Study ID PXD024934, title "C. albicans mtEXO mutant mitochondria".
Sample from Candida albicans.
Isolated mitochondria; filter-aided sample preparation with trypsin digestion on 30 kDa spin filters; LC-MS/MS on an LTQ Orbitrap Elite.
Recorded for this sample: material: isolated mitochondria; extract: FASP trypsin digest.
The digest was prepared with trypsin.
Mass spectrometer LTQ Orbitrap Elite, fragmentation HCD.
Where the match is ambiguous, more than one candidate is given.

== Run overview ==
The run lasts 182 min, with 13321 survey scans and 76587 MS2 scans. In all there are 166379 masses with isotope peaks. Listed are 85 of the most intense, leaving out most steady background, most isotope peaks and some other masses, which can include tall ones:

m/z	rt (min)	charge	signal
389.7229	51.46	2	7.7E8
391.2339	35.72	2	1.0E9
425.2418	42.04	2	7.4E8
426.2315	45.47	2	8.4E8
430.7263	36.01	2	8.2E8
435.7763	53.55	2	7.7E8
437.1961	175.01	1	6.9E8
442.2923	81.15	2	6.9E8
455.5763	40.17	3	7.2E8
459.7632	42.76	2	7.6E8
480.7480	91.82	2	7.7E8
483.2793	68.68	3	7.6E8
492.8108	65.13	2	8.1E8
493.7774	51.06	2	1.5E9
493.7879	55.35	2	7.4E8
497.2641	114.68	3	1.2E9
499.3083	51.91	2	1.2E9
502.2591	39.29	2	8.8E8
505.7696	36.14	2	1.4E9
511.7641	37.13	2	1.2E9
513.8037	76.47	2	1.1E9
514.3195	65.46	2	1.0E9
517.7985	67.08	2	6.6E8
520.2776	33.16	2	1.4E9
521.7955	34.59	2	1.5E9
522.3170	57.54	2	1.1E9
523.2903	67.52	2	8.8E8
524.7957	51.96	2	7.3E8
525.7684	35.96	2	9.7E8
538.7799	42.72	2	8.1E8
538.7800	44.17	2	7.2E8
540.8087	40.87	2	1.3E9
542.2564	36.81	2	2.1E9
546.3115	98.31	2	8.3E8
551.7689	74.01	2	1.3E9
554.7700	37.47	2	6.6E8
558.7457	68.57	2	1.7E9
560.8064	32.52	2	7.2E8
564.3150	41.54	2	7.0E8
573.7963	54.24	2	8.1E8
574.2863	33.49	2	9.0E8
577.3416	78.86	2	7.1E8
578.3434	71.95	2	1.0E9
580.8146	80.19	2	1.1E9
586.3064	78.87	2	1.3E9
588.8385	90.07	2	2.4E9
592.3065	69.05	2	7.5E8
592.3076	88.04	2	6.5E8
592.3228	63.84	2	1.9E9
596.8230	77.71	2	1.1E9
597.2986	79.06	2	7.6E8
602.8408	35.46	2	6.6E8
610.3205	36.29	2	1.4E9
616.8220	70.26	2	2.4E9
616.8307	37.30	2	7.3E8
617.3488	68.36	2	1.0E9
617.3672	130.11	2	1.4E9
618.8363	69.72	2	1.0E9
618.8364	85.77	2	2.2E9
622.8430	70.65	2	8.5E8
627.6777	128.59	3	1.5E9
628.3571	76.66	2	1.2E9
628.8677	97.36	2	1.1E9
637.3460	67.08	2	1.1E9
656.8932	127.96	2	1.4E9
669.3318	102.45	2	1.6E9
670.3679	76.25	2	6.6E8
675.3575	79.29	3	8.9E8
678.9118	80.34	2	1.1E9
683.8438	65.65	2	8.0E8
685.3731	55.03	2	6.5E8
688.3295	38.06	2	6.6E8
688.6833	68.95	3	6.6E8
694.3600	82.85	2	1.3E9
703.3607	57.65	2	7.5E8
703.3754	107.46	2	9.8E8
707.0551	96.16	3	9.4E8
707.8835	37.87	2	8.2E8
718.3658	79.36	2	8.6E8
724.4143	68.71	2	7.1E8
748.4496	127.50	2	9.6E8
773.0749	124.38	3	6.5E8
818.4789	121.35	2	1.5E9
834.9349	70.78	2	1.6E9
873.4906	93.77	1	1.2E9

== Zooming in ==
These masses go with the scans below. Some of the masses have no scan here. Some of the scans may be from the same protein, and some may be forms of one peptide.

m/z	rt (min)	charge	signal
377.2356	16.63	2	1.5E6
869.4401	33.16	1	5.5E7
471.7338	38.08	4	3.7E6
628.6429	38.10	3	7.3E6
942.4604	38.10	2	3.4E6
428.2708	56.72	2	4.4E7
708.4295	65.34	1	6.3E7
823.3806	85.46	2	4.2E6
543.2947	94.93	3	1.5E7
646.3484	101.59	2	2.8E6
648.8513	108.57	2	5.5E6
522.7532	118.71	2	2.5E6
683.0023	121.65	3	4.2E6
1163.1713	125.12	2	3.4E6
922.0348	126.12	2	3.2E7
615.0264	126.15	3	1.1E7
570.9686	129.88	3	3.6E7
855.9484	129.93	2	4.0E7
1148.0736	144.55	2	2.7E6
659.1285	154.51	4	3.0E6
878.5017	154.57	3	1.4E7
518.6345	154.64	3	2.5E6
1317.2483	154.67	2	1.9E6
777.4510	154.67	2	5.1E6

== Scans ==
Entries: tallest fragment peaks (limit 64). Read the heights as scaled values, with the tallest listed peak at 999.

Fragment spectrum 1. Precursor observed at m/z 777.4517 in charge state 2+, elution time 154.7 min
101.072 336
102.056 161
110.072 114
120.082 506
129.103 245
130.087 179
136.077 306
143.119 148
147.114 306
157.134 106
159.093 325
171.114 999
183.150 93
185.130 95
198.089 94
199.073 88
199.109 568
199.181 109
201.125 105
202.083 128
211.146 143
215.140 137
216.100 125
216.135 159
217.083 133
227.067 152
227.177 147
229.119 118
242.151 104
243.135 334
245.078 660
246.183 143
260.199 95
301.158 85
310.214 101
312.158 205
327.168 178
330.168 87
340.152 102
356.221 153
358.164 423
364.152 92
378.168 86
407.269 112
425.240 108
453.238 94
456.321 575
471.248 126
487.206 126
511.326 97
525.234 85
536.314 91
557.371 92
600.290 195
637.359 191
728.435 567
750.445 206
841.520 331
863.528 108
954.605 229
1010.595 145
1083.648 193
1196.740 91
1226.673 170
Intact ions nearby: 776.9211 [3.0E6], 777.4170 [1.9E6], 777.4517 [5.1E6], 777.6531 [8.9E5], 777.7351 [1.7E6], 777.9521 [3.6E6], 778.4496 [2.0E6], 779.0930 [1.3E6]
Possible identities:
1. EDILELIGNTPLVK (90%)
Protein: Cystathionine beta-synthase (CYS4, Q59T95)
Peak identities:
101.072 336 ?
102.056 161 a(1)
110.072 114 ?
120.082 506 ?
129.103 245 y(1)-H2O
130.087 179 y(1)-NH3
136.077 306 ?
143.119 148 ?
147.114 306 y(1)
157.134 106 ?
159.093 325 ?
171.114 999 ?
183.150 93 ?
185.130 95 ?
198.089 94 ?
199.073 88 ?
199.109 568 ?
199.181 109 ?
201.125 105 ?
202.083 128 ?
211.146 143 ?
215.140 137 ?
216.100 125 ?
216.135 159 ?
217.083 133 a(2)
227.067 152 b(2)-H2O
227.177 147 ?
229.119 118 ?
242.151 104 ?
243.135 334 ?
245.078 660 b(2)
246.183 143 y(2)
260.199 95 ?
301.158 85 ?
310.214 101 int. PLV
312.158 205 ?
327.168 178 ?
330.168 87 a(3)
340.152 102 b(3)-H2O
356.221 153 int. ILE
358.164 423 b(3)
364.152 92 ?
378.168 86 ?
407.269 112 ?
425.240 108 ?
453.238 94 b(4)-H2O
456.321 575 y(4)
471.248 126 b(4)
487.206 126 ?
511.326 97 ?
525.234 85 ?
536.314 91 ?
557.371 92 y(5)
600.290 195 b(5)
637.359 191 ?
728.435 567 y(7)
750.445 206 ?
841.520 331 y(8)
863.528 108 ?
954.605 229 y(9)
1010.595 145 ?
1083.648 193 y(10)
1196.740 91 y(11)
1226.673 170 ?

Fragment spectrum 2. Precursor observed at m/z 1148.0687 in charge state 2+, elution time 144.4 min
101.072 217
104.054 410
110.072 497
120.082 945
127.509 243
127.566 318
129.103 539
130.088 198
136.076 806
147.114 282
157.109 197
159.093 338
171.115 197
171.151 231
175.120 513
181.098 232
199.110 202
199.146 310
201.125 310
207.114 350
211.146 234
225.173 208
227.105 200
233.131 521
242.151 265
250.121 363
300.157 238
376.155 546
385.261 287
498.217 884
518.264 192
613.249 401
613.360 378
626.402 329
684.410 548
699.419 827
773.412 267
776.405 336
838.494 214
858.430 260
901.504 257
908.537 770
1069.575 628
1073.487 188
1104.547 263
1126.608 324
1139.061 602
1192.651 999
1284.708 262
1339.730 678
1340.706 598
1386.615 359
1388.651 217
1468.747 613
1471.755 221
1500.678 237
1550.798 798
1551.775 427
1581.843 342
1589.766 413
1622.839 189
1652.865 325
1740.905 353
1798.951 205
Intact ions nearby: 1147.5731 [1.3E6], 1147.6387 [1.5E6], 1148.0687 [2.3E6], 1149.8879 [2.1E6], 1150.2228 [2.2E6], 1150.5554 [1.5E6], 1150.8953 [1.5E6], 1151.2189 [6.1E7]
Possible identities:
1. RLPELIADAFQAQLDDYC[+57.0215]R picked at isotope +1 (75%)
2. something else (25%)
Protein: Sec1p (SEC1, Q5AH58), if the peptide is right
Peak identities:
101.072 217 immonium Q
104.054 410 ?
110.072 497 ?
120.082 945 immonium F
127.509 243 ?
127.566 318 ?
129.103 539 ?
130.088 198 ?
136.076 806 immonium Y
147.114 282 ?
157.109 197 y(1)-H2O
159.093 338 ?
171.115 197 ?
171.151 231 ?
175.120 513 y(1)
181.098 232 ?
199.110 202 ?
199.146 310 ?
201.125 310 ?
207.114 350 ?
211.146 234 ?
225.173 208 ?
227.105 200 ?
233.131 521 ?
242.151 265 ?
250.121 363 ?
300.157 238 int. IAD
376.155 546 ?
385.261 287 ?
498.217 884 y(3)
518.264 192 ?
613.249 401 y(4)
613.360 378 ?
626.402 329 ?
684.410 548 ?
699.419 827 ?
773.412 267 ?
776.405 336 ?
838.494 214 ?
858.430 260 ?
901.504 257 ?
908.537 770 b(8)
1069.575 628 ?
1073.487 188 ?
1104.547 263 ?
1126.608 324 b(10)
1139.061 602 prec-NH3(2+)
1192.651 999 ?
1284.708 262 ?
1339.730 678 ?
1340.706 598 ?
1386.615 359 y(11)
1388.651 217 ?
1468.747 613 ?
1471.755 221 ?
1500.678 237 ?
1550.798 798 ?
1551.775 427 ?
1581.843 342 ?
1589.766 413 ?
1622.839 189 ?
1652.865 325 ?
1740.905 353 ?
1798.951 205 ?

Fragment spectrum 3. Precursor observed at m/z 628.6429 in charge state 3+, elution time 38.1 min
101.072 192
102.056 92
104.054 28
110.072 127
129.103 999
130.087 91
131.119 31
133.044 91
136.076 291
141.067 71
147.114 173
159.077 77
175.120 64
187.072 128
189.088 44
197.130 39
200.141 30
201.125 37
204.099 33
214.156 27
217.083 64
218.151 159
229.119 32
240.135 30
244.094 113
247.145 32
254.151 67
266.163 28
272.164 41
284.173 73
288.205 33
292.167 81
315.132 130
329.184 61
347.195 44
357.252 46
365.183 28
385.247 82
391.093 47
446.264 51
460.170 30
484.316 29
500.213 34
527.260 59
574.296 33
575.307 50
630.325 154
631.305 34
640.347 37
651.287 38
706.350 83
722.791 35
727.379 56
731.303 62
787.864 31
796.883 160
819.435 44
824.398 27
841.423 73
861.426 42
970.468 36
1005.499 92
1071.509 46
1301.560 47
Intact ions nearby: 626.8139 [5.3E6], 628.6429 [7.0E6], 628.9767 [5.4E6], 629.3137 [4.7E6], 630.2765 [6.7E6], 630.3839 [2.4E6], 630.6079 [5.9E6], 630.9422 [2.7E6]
Possible identities:
1. YKSENEKGEIMEVEAK (99%)
Protein: Sec1p (SEC1, Q5AH58)
Peak identities:
101.072 192 ?
102.056 92 immonium E
104.054 28 immonium M
110.072 127 ?
129.103 999 y(1)-H2O
130.087 91 y(1)-NH3
131.119 31 ?
133.044 91 ?
136.076 291 immonium Y
141.067 71 ?
147.114 173 y(1)
159.077 77 ?
175.120 64 ?
187.072 128 ?
189.088 44 ?
197.130 39 ?
200.141 30 y(2)-H2O
201.125 37 y(2)-NH3
204.099 33 ?
214.156 27 ?
217.083 64 ?
218.151 159 y(2)
229.119 32 ?
240.135 30 ?
244.094 113 ?
247.145 32 ?
254.151 67 ?
266.163 28 ?
272.164 41 ?
284.173 73 ?
288.205 33 ?
292.167 81 b(2)
315.132 130 ?
329.184 61 y(3)-H2O
347.195 44 y(3)
357.252 46 ?
365.183 28 ?
385.247 82 ?
391.093 47 ?
446.264 51 y(4)
460.170 30 int. SENE
484.316 29 ?
500.213 34 ?
527.260 59 ?
574.296 33 ?
575.307 50 y(5)
630.325 154 ?
631.305 34 ?
640.347 37 ?
651.287 38 ?
706.350 83 y(6)
722.791 35 ?
727.379 56 ?
731.303 62 ?
787.864 31 ?
796.883 160 y(14)(2+)
819.435 44 y(7)
824.398 27 ?
841.423 73 ?
861.426 42 ?
970.468 36 ?
1005.499 92 y(9)
1071.509 46 ?
1301.560 47 ?

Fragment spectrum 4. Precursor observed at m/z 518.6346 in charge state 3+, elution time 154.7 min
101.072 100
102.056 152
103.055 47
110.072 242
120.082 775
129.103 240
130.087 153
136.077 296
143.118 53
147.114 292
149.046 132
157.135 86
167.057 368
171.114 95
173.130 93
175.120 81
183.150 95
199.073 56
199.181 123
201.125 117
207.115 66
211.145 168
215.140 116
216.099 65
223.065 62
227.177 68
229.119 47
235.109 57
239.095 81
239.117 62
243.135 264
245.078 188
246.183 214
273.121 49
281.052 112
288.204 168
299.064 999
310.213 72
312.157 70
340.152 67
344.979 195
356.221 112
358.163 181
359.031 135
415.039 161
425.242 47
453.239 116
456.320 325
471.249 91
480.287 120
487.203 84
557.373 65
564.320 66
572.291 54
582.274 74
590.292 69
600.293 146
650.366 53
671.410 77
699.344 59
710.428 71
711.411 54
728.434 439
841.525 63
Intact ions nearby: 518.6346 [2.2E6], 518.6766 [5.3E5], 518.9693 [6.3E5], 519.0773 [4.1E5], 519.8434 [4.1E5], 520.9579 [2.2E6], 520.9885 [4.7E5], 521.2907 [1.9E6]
The same neutral mass as scan 1, in a different charge state and at about the same time. Recurring here: scan 1's b(4), b(5), y(1), y(2), y(4), y(5), y(7) and y(8).
Possible identities:
1. EDILELIGNTPLVK (99%)
Protein: Cystathionine beta-synthase (CYS4, Q59T95)
Peak identities:
101.072 100 ?
102.056 152 a(1)
103.055 47 ?
110.072 242 ?
120.082 775 ?
129.103 240 y(1)-H2O
130.087 153 y(1)-NH3
136.077 296 ?
143.118 53 ?
147.114 292 y(1)
149.046 132 ?
157.135 86 ?
167.057 368 ?
171.114 95 ?
173.130 93 ?
175.120 81 ?
183.150 95 ?
199.073 56 ?
199.181 123 ?
201.125 117 ?
207.115 66 ?
211.145 168 ?
215.140 116 ?
216.099 65 ?
223.065 62 ?
227.177 68 ?
229.119 47 ?
235.109 57 ?
239.095 81 ?
239.117 62 ?
243.135 264 ?
245.078 188 b(2)
246.183 214 y(2)
273.121 49 int. GNT
281.052 112 ?
288.204 168 ?
299.064 999 ?
310.213 72 int. PLV
312.157 70 ?
340.152 67 b(3)-H2O
344.979 195 ?
356.221 112 int. ILE
358.163 181 b(3)
359.031 135 ?
415.039 161 ?
425.242 47 ?
453.239 116 b(4)-H2O
456.320 325 y(4)
471.249 91 b(4)
480.287 120 ?
487.203 84 ?
557.373 65 y(5)
564.320 66 ?
572.291 54 ?
582.274 74 b(5)-H2O
590.292 69 ?
600.293 146 b(5)
650.366 53 ?
671.410 77 y(6)
699.344 59 ?
710.428 71 y(7)-H2O
711.411 54 y(7)-NH3
728.434 439 y(7)
841.525 63 y(8)

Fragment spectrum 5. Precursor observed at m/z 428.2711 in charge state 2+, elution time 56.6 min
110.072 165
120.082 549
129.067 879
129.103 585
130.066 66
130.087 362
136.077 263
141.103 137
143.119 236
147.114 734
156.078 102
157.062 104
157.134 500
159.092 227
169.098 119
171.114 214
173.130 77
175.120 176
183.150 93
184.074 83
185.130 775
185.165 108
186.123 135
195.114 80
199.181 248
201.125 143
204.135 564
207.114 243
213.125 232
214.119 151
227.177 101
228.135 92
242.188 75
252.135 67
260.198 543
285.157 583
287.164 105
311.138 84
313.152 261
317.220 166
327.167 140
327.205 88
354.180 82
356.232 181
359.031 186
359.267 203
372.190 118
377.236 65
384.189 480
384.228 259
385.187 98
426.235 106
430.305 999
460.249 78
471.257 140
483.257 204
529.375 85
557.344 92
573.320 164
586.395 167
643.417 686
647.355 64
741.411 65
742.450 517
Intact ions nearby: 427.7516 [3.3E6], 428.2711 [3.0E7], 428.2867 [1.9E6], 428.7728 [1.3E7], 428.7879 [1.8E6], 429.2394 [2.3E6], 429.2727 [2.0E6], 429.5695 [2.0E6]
Possible identities:
1. IPQSLGIK (80%)
2. something else (20%)
Protein: Cystathionine beta-synthase (CYS4, Q59T95), if the peptide is right
Peak identities:
110.072 165 ?
120.082 549 ?
129.067 879 ?
129.103 585 y(1)-H2O
130.066 66 ?
130.087 362 y(1)-NH3
136.077 263 ?
141.103 137 ?
143.119 236 ?
147.114 734 y(1)
156.078 102 ?
157.062 104 ?
157.134 500 ?
159.092 227 ?
169.098 119 ?
171.114 214 ?
173.130 77 ?
175.120 176 ?
183.150 93 a(2)
184.074 83 ?
185.130 775 ?
185.165 108 ?
186.123 135 ?
195.114 80 ?
199.181 248 ?
201.125 143 ?
204.135 564 ?
207.114 243 ?
213.125 232 ?
214.119 151 ?
227.177 101 ?
228.135 92 ?
242.188 75 y(2)-H2O
252.135 67 ?
260.198 543 y(2)
285.157 583 ?
287.164 105 ?
311.138 84 ?
313.152 261 int. PQS
317.220 166 y(3)
327.167 140 ?
327.205 88 ?
354.180 82 ?
356.232 181 ?
359.031 186 ?
359.267 203 ?
372.190 118 ?
377.236 65 ?
384.189 480 ?
384.228 259 ?
385.187 98 ?
426.235 106 b(4)
430.305 999 y(4)
460.249 78 ?
471.257 140 ?
483.257 204 int. PQSLG
529.375 85 ?
557.344 92 ?
573.320 164 ?
586.395 167 ?
643.417 686 ?
647.355 64 ?
741.411 65 ?
742.450 517 y(7)

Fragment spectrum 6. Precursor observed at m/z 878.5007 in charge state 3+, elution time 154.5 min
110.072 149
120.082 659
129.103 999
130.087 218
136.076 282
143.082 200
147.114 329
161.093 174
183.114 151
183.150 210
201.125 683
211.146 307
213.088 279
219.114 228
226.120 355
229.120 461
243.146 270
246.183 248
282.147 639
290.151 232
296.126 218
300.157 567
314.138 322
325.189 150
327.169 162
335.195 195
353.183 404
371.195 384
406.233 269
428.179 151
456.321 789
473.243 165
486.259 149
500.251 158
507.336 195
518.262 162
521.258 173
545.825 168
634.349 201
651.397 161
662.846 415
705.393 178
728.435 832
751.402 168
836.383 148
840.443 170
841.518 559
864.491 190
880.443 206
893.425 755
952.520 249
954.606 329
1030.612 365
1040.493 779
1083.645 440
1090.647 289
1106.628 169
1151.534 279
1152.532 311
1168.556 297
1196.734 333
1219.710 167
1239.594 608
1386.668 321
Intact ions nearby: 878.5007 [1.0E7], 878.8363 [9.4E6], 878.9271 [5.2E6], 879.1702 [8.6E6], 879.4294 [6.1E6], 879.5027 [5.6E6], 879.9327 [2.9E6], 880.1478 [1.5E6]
Against scan 1, the neutral mass is about 1079.59 Da heavier. Recurring here: that scan's y(1), y(2), y(4), y(7), y(8), y(9), y(10) and y(11).
Possible identities:
1. [+42.0106]-TSTNKPPALKEDILELIGNTPLVK (90%)
Protein: Cystathionine beta-synthase (CYS4, Q59T95)
Peak identities:
110.072 149 ?
120.082 659 ?
129.103 999 y(1)-H2O
130.087 218 y(1)-NH3
136.076 282 ?
143.082 200 ?
147.114 329 y(1)
161.093 174 ?
183.114 151 ?
183.150 210 ?
201.125 683 ?
211.146 307 ?
213.088 279 b(2)-H2O
219.114 228 ?
226.120 355 ?
229.120 461 ?
243.146 270 ?
246.183 248 y(2)
282.147 639 ?
290.151 232 ?
296.126 218 ?
300.157 567 ?
314.138 322 b(3)-H2O
325.189 150 ?
327.169 162 b(6)-H2O(2+)
335.195 195 ?
353.183 404 ?
371.195 384 ?
406.233 269 ?
428.179 151 b(4)-H2O
456.321 789 y(4)
473.243 165 ?
486.259 149 int. LKED
500.251 158 ?
507.336 195 int. PPALK
518.262 162 ?
521.258 173 ?
545.825 168 ?
634.349 201 ?
651.397 161 ?
662.846 415 b(12)(2+)
705.393 178 ?
728.435 832 y(7)
751.402 168 ?
836.383 148 ?
840.443 170 ?
841.518 559 y(8)
864.491 190 ?
880.443 206 ?
893.425 755 ?
952.520 249 b(9)
954.606 329 y(9)
1030.612 365 y(19)(2+)
1040.493 779 ?
1083.645 440 y(10)
1090.647 289 ?
1106.628 169 ?
1151.534 279 ?
1152.532 311 ?
1168.556 297 ?
1196.734 333 y(11)
1219.710 167 ?
1239.594 608 ?
1386.668 321 ?

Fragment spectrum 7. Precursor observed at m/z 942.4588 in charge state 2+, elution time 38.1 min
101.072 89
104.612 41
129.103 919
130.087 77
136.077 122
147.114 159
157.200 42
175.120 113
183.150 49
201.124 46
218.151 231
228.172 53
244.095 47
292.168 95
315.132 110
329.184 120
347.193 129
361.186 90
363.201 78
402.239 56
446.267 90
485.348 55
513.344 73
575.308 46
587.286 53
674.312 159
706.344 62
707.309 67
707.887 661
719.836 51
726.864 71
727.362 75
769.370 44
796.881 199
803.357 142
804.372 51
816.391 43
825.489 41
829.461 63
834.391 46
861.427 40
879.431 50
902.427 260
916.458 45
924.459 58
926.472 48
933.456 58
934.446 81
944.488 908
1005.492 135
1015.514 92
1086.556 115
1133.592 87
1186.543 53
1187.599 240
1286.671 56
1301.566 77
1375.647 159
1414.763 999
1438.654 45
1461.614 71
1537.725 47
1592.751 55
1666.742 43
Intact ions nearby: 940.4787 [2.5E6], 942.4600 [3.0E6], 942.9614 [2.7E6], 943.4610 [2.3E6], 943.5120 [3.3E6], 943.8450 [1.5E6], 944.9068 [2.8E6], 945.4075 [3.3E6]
The same neutral mass as scan 3, at another charge and at about the same time. Shared peaks include that scan's y(1), y(2), y(3), y(4), y(5), y(6), y(9) and y(14)(2+).
Possible identities:
1. YKSENEKGEIMEVEAK (99%)
Protein: Sec1p (SEC1, Q5AH58)
Peak identities:
101.072 89 ?
104.612 41 ?
129.103 919 y(1)-H2O
130.087 77 y(1)-NH3
136.077 122 immonium Y
147.114 159 y(1)
157.200 42 ?
175.120 113 ?
183.150 49 ?
201.124 46 y(2)-NH3
218.151 231 y(2)
228.172 53 ?
244.095 47 ?
292.168 95 b(2)
315.132 110 ?
329.184 120 y(3)-H2O
347.193 129 y(3)
361.186 90 b(3)-H2O
363.201 78 ?
402.239 56 ?
446.267 90 y(4)
485.348 55 ?
513.344 73 ?
575.308 46 y(5)
587.286 53 ?
674.312 159 ?
706.344 62 y(6)
707.309 67 ?
707.887 661 ?
719.836 51 b(12)(2+)
726.864 71 ?
727.362 75 ?
769.370 44 b(13)(2+)
796.881 199 y(14)(2+)
803.357 142 ?
804.372 51 ?
816.391 43 ?
825.489 41 ?
829.461 63 ?
834.391 46 ?
861.427 40 b(7)-H2O
879.431 50 b(7)
902.427 260 ?
916.458 45 ?
924.459 58 ?
926.472 48 ?
933.456 58 prec-H2O(2+)
934.446 81 ?
944.488 908 ?
1005.492 135 y(9)
1015.514 92 ?
1086.556 115 ?
1133.592 87 y(10)
1186.543 53 ?
1187.599 240 ?
1286.671 56 ?
1301.566 77 ?
1375.647 159 ?
1414.763 999 ?
1438.654 45 b(12)
1461.614 71 ?
1537.725 47 b(13)
1592.751 55 y(14)
1666.742 43 b(14)

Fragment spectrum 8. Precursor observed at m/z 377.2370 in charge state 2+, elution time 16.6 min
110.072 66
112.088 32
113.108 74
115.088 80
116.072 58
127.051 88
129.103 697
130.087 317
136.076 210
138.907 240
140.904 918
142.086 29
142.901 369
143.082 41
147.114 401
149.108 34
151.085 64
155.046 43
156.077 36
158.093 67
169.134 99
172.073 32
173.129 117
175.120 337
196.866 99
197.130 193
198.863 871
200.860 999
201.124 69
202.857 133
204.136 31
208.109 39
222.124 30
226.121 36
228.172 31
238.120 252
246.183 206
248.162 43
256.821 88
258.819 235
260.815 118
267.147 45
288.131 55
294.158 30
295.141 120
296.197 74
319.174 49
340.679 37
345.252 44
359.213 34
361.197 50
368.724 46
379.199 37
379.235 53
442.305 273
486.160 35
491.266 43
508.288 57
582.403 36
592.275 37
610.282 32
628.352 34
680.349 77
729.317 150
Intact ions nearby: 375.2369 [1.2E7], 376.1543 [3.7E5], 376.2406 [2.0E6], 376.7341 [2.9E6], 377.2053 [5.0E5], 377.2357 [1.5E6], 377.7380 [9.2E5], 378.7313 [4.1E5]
Possible identities: no confident match

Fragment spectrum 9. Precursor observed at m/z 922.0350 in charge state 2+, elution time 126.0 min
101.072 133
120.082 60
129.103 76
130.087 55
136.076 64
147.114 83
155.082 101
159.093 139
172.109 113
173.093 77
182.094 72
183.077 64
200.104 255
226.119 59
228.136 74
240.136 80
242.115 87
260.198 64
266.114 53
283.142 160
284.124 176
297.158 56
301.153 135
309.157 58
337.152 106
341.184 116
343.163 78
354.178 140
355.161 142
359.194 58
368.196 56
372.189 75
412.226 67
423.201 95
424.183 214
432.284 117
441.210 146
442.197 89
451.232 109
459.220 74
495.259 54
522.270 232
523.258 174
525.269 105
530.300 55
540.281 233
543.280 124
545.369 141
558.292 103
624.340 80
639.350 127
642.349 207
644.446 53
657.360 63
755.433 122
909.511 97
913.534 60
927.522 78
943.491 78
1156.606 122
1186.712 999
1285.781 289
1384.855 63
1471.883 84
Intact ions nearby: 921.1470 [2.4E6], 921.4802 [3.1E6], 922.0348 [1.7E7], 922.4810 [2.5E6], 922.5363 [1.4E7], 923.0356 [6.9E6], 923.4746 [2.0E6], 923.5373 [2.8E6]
Possible identities:
1. QATASVVPSASSLVITALK (99%)
Protein: Large ribosomal subunit protein uL11 (RPL12, Q5AJF7)
Peak identities:
101.072 133 a(1)
120.082 60 ?
129.103 76 y(1)-H2O
130.087 55 y(1)-NH3
136.076 64 ?
147.114 83 y(1)
155.082 101 int. AT-H2O
159.093 139 ?
172.109 113 a(2)
173.093 77 int. AT
182.094 72 b(2)-H2O
183.077 64 b(2)-NH3
200.104 255 b(2)
226.119 59 ?
228.136 74 ?
240.136 80 ?
242.115 87 ?
260.198 64 y(2)
266.114 53 ?
283.142 160 b(3)-H2O
284.124 176 b(3)-NH3
297.158 56 ?
301.153 135 b(3)
309.157 58 ?
337.152 106 ?
341.184 116 ?
343.163 78 int. PSAS
354.178 140 b(4)-H2O
355.161 142 b(4)-NH3
359.194 58 int. TASV
368.196 56 ?
372.189 75 b(4)
412.226 67 ?
423.201 95 ?
424.183 214 ?
432.284 117 y(4)
441.210 146 b(5)-H2O
442.197 89 b(5)-NH3
451.232 109 ?
459.220 74 b(5)
495.259 54 ?
522.270 232 ?
523.258 174 ?
525.269 105 ?
530.300 55 a(6)
540.281 233 b(6)-H2O
543.280 124 int. PSASSL
545.369 141 y(5)
558.292 103 b(6)
624.340 80 ?
639.350 127 b(7)-H2O
642.349 207 ?
644.446 53 ?
657.360 63 b(7)
755.433 122 ?
909.511 97 ?
913.534 60 ?
927.522 78 ?
943.491 78 ?
1156.606 122 ?
1186.712 999 y(12)
1285.781 289 y(13)
1384.855 63 y(14)
1471.883 84 y(15)

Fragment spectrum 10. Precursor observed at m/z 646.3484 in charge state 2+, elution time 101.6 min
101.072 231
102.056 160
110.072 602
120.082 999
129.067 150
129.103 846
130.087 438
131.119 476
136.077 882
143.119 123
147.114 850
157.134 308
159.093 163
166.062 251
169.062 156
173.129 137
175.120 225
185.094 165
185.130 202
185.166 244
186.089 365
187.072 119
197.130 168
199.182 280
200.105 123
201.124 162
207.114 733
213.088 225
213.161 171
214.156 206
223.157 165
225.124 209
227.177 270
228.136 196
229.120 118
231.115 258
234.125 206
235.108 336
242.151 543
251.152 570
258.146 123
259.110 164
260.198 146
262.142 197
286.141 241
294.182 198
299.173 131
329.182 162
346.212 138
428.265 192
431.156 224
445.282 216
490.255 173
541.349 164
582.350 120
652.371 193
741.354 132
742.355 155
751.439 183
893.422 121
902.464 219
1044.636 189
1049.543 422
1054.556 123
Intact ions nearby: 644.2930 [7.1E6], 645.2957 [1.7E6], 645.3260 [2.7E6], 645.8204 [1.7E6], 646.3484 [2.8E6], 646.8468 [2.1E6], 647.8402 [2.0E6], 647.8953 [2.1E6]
Possible identities:
1. GQLYNLIIDDK (75%)
2. IQFGGDEVVQAK picked at isotope +1 (10%)
3. something else (15%)
Protein: Sec1p (SEC1, Q5AH58), if the peptide is right
Peak identities for the leading candidate:
101.072 231 immonium Q
102.056 160 ?
110.072 602 ?
120.082 999 ?
129.067 150 ?
129.103 846 y(1)-H2O
130.087 438 y(1)-NH3
131.119 476 ?
136.077 882 immonium Y
143.119 123 ?
147.114 850 y(1)
157.134 308 ?
159.093 163 ?
166.062 251 ?
169.062 156 b(2)-NH3
173.129 137 ?
175.120 225 ?
185.094 165 ?
185.130 202 ?
185.166 244 ?
186.089 365 b(2)
187.072 119 ?
197.130 168 ?
199.182 280 ?
200.105 123 ?
201.124 162 ?
207.114 733 ?
213.088 225 ?
213.161 171 ?
214.156 206 ?
223.157 165 ?
225.124 209 ?
227.177 270 ?
228.136 196 ?
229.120 118 ?
231.115 258 ?
234.125 206 ?
235.108 336 ?
242.151 543 ?
251.152 570 ?
258.146 123 ?
259.110 164 ?
260.198 146 ?
262.142 197 y(2)
286.141 241 ?
294.182 198 ?
299.173 131 b(3)
329.182 162 ?
346.212 138 ?
428.265 192 ?
431.156 224 ?
445.282 216 ?
490.255 173 y(4)
541.349 164 ?
582.350 120 ?
652.371 193 ?
741.354 132 ?
742.355 155 ?
751.439 183 ?
893.422 121 ?
902.464 219 ?
1044.636 189 ?
1049.543 422 ?
1054.556 123 ?

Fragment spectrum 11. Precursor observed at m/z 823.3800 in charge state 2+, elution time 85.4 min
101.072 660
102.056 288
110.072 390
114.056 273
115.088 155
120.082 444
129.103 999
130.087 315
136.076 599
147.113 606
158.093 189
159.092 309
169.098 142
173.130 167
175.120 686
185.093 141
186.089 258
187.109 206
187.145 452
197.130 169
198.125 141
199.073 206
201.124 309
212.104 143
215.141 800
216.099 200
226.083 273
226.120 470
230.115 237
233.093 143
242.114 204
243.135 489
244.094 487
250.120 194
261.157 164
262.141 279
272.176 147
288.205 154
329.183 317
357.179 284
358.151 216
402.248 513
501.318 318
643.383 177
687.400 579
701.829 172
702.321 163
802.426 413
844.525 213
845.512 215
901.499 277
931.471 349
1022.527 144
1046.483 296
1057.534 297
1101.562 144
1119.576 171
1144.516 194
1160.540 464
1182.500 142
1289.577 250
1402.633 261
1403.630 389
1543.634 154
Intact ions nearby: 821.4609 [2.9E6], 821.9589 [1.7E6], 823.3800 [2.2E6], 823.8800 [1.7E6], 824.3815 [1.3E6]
Possible identities:
1. LENENDEDWVNLR (99%)
Protein: Sec1p (SEC1, Q5AH58)
Peak identities:
101.072 660 ?
102.056 288 immonium E
110.072 390 ?
114.056 273 ?
115.088 155 ?
120.082 444 ?
129.103 999 ?
130.087 315 ?
136.076 599 ?
147.113 606 ?
158.093 189 y(1)-NH3
159.092 309 immonium W
169.098 142 ?
173.130 167 ?
175.120 686 y(1)
185.093 141 ?
186.089 258 ?
187.109 206 ?
187.145 452 ?
197.130 169 ?
198.125 141 ?
199.073 206 ?
201.124 309 ?
212.104 143 ?
215.141 800 a(2)
216.099 200 ?
226.083 273 ?
226.120 470 ?
230.115 237 ?
233.093 143 ?
242.114 204 ?
243.135 489 b(2)
244.094 487 ?
250.120 194 ?
261.157 164 ?
262.141 279 ?
272.176 147 ?
288.205 154 y(2)
329.183 317 a(3)
357.179 284 b(3)
358.151 216 ?
402.248 513 y(3)
501.318 318 y(4)
643.383 177 ?
687.400 579 y(5)
701.829 172 ?
702.321 163 y(11)(2+)
802.426 413 y(6)
844.525 213 ?
845.512 215 ?
901.499 277 ?
931.471 349 y(7)
1022.527 144 ?
1046.483 296 ?
1057.534 297 ?
1101.562 144 ?
1119.576 171 ?
1144.516 194 ?
1160.540 464 y(9)
1182.500 142 ?
1289.577 250 y(10)
1402.633 261 ?
1403.630 389 y(11)
1543.634 154 ?

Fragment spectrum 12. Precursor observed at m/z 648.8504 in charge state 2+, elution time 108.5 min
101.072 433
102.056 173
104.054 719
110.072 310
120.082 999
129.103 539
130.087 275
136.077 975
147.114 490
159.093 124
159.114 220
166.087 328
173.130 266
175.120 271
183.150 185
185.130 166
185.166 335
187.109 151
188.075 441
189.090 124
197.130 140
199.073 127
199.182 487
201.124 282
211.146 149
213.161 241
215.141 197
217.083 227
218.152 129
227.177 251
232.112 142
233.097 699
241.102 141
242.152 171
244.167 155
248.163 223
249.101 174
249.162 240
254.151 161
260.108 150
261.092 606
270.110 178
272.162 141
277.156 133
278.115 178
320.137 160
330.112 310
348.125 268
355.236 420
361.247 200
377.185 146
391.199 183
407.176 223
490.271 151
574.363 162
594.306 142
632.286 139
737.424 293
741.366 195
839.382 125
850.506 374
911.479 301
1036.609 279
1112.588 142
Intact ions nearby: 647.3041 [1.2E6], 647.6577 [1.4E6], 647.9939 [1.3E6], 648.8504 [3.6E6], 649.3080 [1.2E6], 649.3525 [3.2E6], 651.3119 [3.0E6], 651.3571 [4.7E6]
Possible identities:
1. MESVLYNVLTK (99%)
Protein: Sec1p (SEC1, Q5AH58)
Peak identities:
101.072 433 ?
102.056 173 immonium E
104.054 719 immonium M
110.072 310 ?
120.082 999 ?
129.103 539 y(1)-H2O
130.087 275 y(1)-NH3
136.077 975 immonium Y
147.114 490 y(1)
159.093 124 ?
159.114 220 ?
166.087 328 ?
173.130 266 ?
175.120 271 ?
183.150 185 ?
185.130 166 ?
185.166 335 ?
187.109 151 ?
188.075 441 ?
189.090 124 ?
197.130 140 ?
199.073 127 ?
199.182 487 ?
201.124 282 ?
211.146 149 ?
213.161 241 ?
215.141 197 ?
217.083 227 ?
218.152 129 ?
227.177 251 ?
232.112 142 ?
233.097 699 a(2)
241.102 141 ?
242.152 171 ?
244.167 155 ?
248.163 223 y(2)
249.101 174 ?
249.162 240 ?
254.151 161 ?
260.108 150 ?
261.092 606 b(2)
270.110 178 ?
272.162 141 ?
277.156 133 ?
278.115 178 ?
320.137 160 ?
330.112 310 b(3)-H2O
348.125 268 b(3)
355.236 420 ?
361.247 200 y(3)
377.185 146 int. YNV
391.199 183 int. LYN
407.176 223 ?
490.271 151 int. VLYN
574.363 162 y(5)
594.306 142 ?
632.286 139 ?
737.424 293 y(6)
741.366 195 ?
839.382 125 ?
850.506 374 y(7)
911.479 301 ?
1036.609 279 y(9)
1112.588 142 ?

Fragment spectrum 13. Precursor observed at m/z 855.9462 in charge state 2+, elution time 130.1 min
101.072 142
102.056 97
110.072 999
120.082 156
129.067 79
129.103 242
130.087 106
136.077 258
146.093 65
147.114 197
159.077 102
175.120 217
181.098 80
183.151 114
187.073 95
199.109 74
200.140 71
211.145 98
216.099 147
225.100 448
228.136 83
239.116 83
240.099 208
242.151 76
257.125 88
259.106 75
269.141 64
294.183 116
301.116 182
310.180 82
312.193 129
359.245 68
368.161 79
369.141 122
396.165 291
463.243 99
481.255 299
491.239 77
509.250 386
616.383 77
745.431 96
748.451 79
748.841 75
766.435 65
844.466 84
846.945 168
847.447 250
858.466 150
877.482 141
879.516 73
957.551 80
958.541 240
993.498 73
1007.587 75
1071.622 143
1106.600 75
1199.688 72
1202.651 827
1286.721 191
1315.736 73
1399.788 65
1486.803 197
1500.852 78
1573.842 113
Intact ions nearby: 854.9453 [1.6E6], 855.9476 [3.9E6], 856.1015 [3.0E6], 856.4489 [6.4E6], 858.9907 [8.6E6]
Possible identities:
1. HSGNIPLDEIFEIAR (99%)
Protein: Large ribosomal subunit protein uL11 (RPL12, Q5AJF7)
Peak identities:
101.072 142 ?
102.056 97 immonium E
110.072 999 immonium H
120.082 156 immonium F
129.067 79 ?
129.103 242 ?
130.087 106 ?
136.077 258 ?
146.093 65 ?
147.114 197 ?
159.077 102 ?
175.120 217 y(1)
181.098 80 ?
183.151 114 int. IP-CO
187.073 95 ?
199.109 74 ?
200.140 71 int. NI-CO
211.145 98 int. IP
216.099 147 ?
225.100 448 b(2)
228.136 83 int. NI
239.116 83 ?
240.099 208 ?
242.151 76 ?
257.125 88 ?
259.106 75 int. SGN
269.141 64 ?
294.183 116 ?
301.116 182 ?
310.180 82 ?
312.193 129 ?
359.245 68 y(3)
368.161 79 ?
369.141 122 ?
396.165 291 b(4)
463.243 99 ?
481.255 299 a(5)
491.239 77 b(5)-H2O
509.250 386 b(5)
616.383 77 ?
745.431 96 ?
748.451 79 ?
748.841 75 ?
766.435 65 ?
844.466 84 ?
846.945 168 prec-H2O(2+)
847.447 250 prec-H2O(2+) iso1
858.466 150 ?
877.482 141 y(7)
879.516 73 ?
957.551 80 ?
958.541 240 ?
993.498 73 ?
1007.587 75 ?
1071.622 143 ?
1106.600 75 ?
1199.688 72 ?
1202.651 827 y(10)
1286.721 191 ?
1315.736 73 y(11)
1399.788 65 ?
1486.803 197 y(13)
1500.852 78 ?
1573.842 113 y(14)

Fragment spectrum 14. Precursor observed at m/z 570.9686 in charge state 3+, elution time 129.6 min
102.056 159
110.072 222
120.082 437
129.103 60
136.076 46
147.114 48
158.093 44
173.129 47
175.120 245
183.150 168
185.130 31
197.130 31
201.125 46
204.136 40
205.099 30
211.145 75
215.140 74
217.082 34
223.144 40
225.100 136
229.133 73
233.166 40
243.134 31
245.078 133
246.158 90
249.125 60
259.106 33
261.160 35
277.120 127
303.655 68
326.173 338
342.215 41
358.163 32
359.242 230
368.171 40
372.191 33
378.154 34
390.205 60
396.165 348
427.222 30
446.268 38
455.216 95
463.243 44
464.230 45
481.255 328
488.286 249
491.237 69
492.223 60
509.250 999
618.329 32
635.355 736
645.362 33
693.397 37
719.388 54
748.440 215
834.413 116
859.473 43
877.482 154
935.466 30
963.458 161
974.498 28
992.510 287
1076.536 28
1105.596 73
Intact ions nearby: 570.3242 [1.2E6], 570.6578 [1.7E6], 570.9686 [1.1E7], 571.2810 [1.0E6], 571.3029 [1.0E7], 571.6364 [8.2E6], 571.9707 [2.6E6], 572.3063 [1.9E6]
Same neutral mass as scan 13, at another charge and at about the same time. Recurring here: scan 13's b(2), b(4), b(5), y(1), y(3) and y(7).
Possible identities:
1. HSGNIPLDEIFEIAR (99%)
Protein: Large ribosomal subunit protein uL11 (RPL12, Q5AJF7)
Peak identities:
102.056 159 immonium E
110.072 222 immonium H
120.082 437 immonium F
129.103 60 ?
136.076 46 ?
147.114 48 ?
158.093 44 y(1)-NH3
173.129 47 ?
175.120 245 y(1)
183.150 168 int. IP-CO
185.130 31 int. IA
197.130 31 ?
201.125 46 ?
204.136 40 ?
205.099 30 ?
211.145 75 int. IP
215.140 74 int. EI-CO
217.082 34 int. DE-CO
223.144 40 ?
225.100 136 b(2)
229.133 73 y(2)-NH3
233.166 40 int. IF-CO
243.134 31 int. EI
245.078 133 int. DE
246.158 90 y(2)
249.125 60 int. FE-CO
259.106 33 int. SGN
261.160 35 int. IF
277.120 127 int. FE
303.655 68 b(6)(2+)
326.173 338 int. PLD
342.215 41 y(3)-NH3
358.163 32 int. LDE
359.242 230 y(3)
368.171 40 a(4)
372.191 33 int. SGNI
378.154 34 b(4)-H2O
390.205 60 int. EIF
396.165 348 b(4)
427.222 30 ?
446.268 38 ?
455.216 95 int. PLDE
463.243 44 ?
464.230 45 ?
481.255 328 a(5)
488.286 249 y(4)
491.237 69 b(5)-H2O
492.223 60 b(5)-NH3
509.250 999 b(5)
618.329 32 y(5)-NH3
635.355 736 y(5)
645.362 33 ?
693.397 37 ?
719.388 54 b(7)
748.440 215 y(6)
834.413 116 b(8)
859.473 43 y(7)-H2O
877.482 154 y(7)
935.466 30 a(9)
963.458 161 b(9)
974.498 28 y(8)-H2O
992.510 287 y(8)
1076.536 28 b(10)
1105.596 73 y(9)

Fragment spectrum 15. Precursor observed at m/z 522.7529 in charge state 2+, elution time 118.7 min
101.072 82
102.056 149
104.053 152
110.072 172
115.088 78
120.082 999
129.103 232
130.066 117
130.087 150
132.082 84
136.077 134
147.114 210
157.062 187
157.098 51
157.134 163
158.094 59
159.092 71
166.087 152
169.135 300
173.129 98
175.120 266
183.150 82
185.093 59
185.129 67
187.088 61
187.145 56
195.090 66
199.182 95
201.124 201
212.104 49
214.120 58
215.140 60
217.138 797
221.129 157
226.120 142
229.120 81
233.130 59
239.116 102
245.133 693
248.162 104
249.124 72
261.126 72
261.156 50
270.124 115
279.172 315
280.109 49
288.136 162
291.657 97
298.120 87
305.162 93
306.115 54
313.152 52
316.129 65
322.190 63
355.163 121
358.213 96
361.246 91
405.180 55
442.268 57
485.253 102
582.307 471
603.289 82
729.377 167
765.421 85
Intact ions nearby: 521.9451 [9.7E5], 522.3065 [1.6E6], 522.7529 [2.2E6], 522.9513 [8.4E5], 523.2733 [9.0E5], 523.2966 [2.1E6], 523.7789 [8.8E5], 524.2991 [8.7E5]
Possible identities:
1. EWFPYFR (99%)
Protein: Sec1p (SEC1, Q5AH58)
Peak identities:
101.072 82 ?
102.056 149 a(1)
104.053 152 ?
110.072 172 ?
115.088 78 ?
120.082 999 immonium F
129.103 232 ?
130.066 117 ?
130.087 150 ?
132.082 84 ?
136.077 134 immonium Y
147.114 210 ?
157.062 187 ?
157.098 51 ?
157.134 163 ?
158.094 59 y(1)-NH3
159.092 71 immonium W
166.087 152 ?
169.135 300 ?
173.129 98 ?
175.120 266 y(1)
183.150 82 ?
185.093 59 ?
185.129 67 ?
187.088 61 ?
187.145 56 ?
195.090 66 ?
199.182 95 ?
201.124 201 ?
212.104 49 ?
214.120 58 ?
215.140 60 ?
217.138 797 ?
221.129 157 ?
226.120 142 ?
229.120 81 ?
233.130 59 ?
239.116 102 ?
245.133 693 ?
248.162 104 ?
249.124 72 ?
261.126 72 ?
261.156 50 ?
270.124 115 ?
279.172 315 ?
280.109 49 ?
288.136 162 a(2)
291.657 97 y(4)(2+)
298.120 87 b(2)-H2O
305.162 93 y(2)-NH3
306.115 54 ?
313.152 52 ?
316.129 65 b(2)
322.190 63 y(2)
355.163 121 ?
358.213 96 ?
361.246 91 ?
405.180 55 ?
442.268 57 ?
485.253 102 y(3)
582.307 471 y(4)
603.289 82 ?
729.377 167 y(5)
765.421 85 ?

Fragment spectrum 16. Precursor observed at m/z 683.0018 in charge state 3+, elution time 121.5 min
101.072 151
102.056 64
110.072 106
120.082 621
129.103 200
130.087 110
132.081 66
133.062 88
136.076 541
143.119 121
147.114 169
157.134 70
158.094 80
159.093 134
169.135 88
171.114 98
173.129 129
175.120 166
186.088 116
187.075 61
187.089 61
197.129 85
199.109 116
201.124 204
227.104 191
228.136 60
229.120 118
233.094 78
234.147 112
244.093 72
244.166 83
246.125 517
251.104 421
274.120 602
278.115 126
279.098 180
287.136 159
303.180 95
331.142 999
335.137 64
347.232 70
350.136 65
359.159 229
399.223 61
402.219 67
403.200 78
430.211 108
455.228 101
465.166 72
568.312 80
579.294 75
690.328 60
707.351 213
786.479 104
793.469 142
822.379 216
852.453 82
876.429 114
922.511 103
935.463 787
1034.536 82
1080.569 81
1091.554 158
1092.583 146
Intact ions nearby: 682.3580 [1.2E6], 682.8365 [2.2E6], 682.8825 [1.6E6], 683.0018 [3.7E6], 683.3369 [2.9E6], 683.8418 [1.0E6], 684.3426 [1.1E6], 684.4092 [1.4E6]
Possible identities:
1. NPHDIIDAINAGEIDVPEN picked at isotope +1 (25%)
2. something else (75%)
Protein: Large ribosomal subunit protein uL11 (RPL12, Q5AJF7), if the peptide is right
Peak identities:
101.072 151 ?
102.056 64 immonium E
110.072 106 immonium H
120.082 621 ?
129.103 200 ?
130.087 110 ?
132.081 66 ?
133.062 88 y(1)
136.076 541 ?
143.119 121 ?
147.114 169 ?
157.134 70 ?
158.094 80 ?
159.093 134 ?
169.135 88 ?
171.114 98 ?
173.129 129 ?
175.120 166 ?
186.088 116 ?
187.075 61 ?
187.089 61 ?
197.129 85 ?
199.109 116 ?
201.124 204 ?
227.104 191 ?
228.136 60 ?
229.120 118 ?
233.094 78 ?
234.147 112 ?
244.093 72 y(2)-H2O
244.166 83 ?
246.125 517 ?
251.104 421 ?
274.120 602 ?
278.115 126 ?
279.098 180 ?
287.136 159 ?
303.180 95 ?
331.142 999 ?
335.137 64 ?
347.232 70 ?
350.136 65 ?
359.159 229 y(3)
399.223 61 ?
402.219 67 ?
403.200 78 b(7)(2+)
430.211 108 ?
455.228 101 ?
465.166 72 ?
568.312 80 ?
579.294 75 b(11)-NH3(2+)
690.328 60 ?
707.351 213 ?
786.479 104 ?
793.469 142 ?
822.379 216 ?
852.453 82 ?
876.429 114 b(8)
922.511 103 ?
935.463 787 ?
1034.536 82 ?
1080.569 81 ?
1091.554 158 ?
1092.583 146 ?

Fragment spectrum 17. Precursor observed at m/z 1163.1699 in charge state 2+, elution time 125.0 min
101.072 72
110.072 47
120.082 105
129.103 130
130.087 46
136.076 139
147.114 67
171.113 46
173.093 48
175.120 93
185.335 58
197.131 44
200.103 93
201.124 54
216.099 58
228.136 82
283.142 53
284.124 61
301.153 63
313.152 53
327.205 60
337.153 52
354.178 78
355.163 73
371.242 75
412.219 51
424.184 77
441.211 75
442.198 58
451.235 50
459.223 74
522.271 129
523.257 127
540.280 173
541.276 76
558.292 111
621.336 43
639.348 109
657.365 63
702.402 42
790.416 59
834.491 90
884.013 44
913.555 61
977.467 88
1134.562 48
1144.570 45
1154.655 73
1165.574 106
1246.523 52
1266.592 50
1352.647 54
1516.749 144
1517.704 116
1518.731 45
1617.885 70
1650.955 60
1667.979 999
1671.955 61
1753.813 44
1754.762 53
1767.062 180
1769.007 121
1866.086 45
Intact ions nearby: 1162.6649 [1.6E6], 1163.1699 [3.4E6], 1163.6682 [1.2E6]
Possible identities:
1. QATASVVPSASSLVITALKEPVR picked at isotope +1 (90%)
Protein: Large ribosomal subunit protein uL11 (RPL12, Q5AJF7)
Peak identities:
101.072 72 a(1)
110.072 47 ?
120.082 105 ?
129.103 130 ?
130.087 46 ?
136.076 139 ?
147.114 67 ?
171.113 46 ?
173.093 48 int. AT
175.120 93 y(1)
185.335 58 ?
197.131 44 int. VP
200.103 93 b(2)
201.124 54 int. SL
216.099 58 ?
228.136 82 ?
283.142 53 b(3)-H2O
284.124 61 b(3)-NH3
301.153 63 b(3)
313.152 53 ?
327.205 60 ?
337.153 52 ?
354.178 78 b(4)-H2O
355.163 73 b(4)-NH3
371.242 75 y(3)
412.219 51 ?
424.184 77 ?
441.211 75 b(5)-H2O
442.198 58 b(5)-NH3
451.235 50 ?
459.223 74 b(5)
522.271 129 ?
523.257 127 ?
540.280 173 b(6)-H2O
541.276 76 ?
558.292 111 b(6)
621.336 43 ?
639.348 109 b(7)-H2O
657.365 63 b(7)
702.402 42 ?
790.416 59 ?
834.491 90 y(16)(2+)
884.013 44 y(17)(2+)
913.555 61 y(8)
977.467 88 ?
1134.562 48 ?
1144.570 45 ?
1154.655 73 ?
1165.574 106 ?
1246.523 52 ?
1266.592 50 ?
1352.647 54 ?
1516.749 144 ?
1517.704 116 ?
1518.731 45 ?
1617.885 70 ?
1650.955 60 y(16)-NH3
1667.979 999 y(16)
1671.955 61 ?
1753.813 44 ?
1754.762 53 ?
1767.062 180 y(17)
1769.007 121 ?
1866.086 45 y(18)

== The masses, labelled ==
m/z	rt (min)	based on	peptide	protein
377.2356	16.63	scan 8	not assigned	-
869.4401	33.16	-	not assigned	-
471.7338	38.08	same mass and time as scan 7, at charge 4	YKSENEKGEIMEVEAK	SEC1
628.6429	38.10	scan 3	YKSENEKGEIMEVEAK	SEC1
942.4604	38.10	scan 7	YKSENEKGEIMEVEAK	SEC1
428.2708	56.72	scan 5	IPQSLGIK (uncertain)	CYS4, if the peptide is right
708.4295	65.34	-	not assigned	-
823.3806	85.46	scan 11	LENENDEDWVNLR	SEC1
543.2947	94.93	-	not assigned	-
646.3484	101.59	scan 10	GQLYNLIIDDK (uncertain)	SEC1, if the peptide is right
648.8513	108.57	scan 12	MESVLYNVLTK	SEC1
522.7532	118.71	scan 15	EWFPYFR	SEC1
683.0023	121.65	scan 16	NPHDIIDAINAGEIDVPEN picked at isotope +1 (only a guess)	RPL12, if the peptide is right
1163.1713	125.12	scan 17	QATASVVPSASSLVITALKEPVR picked at isotope +1	RPL12
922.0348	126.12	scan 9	QATASVVPSASSLVITALK	RPL12
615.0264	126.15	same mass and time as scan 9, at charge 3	QATASVVPSASSLVITALK	RPL12
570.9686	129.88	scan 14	HSGNIPLDEIFEIAR	RPL12
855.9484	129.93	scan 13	HSGNIPLDEIFEIAR	RPL12
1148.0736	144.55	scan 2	RLPELIADAFQAQLDDYC[+57.0215]R picked at isotope +1 (uncertain)	SEC1, if the peptide is right
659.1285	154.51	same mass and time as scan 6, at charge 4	[+42.0106]-TSTNKPPALKEDILELIGNTPLVK	CYS4
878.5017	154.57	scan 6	[+42.0106]-TSTNKPPALKEDILELIGNTPLVK	CYS4
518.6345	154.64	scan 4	EDILELIGNTPLVK	CYS4
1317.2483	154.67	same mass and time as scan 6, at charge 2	[+42.0106]-TSTNKPPALKEDILELIGNTPLVK	CYS4
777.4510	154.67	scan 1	EDILELIGNTPLVK	CYS4

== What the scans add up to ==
- Scans 1, 4 and 6: 2 peptides of Cystathionine beta-synthase (CYS4, Q59T95). These scans cover residues 2-25 of its 496 residues. Scan 5 may belong here too.
- Scans 3, 7, 11, 12 and 15: 4 peptides of Sec1p (SEC1, Q5AH58). These scans cover residues 40-50, 284-312 and 528-534 of its 779 residues. Scans 2 and 10 may belong here too.
- Scans 9, 13, 14 and 17: 3 peptides of Large ribosomal subunit protein uL11 (RPL12, Q5AJF7). These scans cover residues 68-90 and 100-114 of its 165 residues. Scan 16 may belong here too.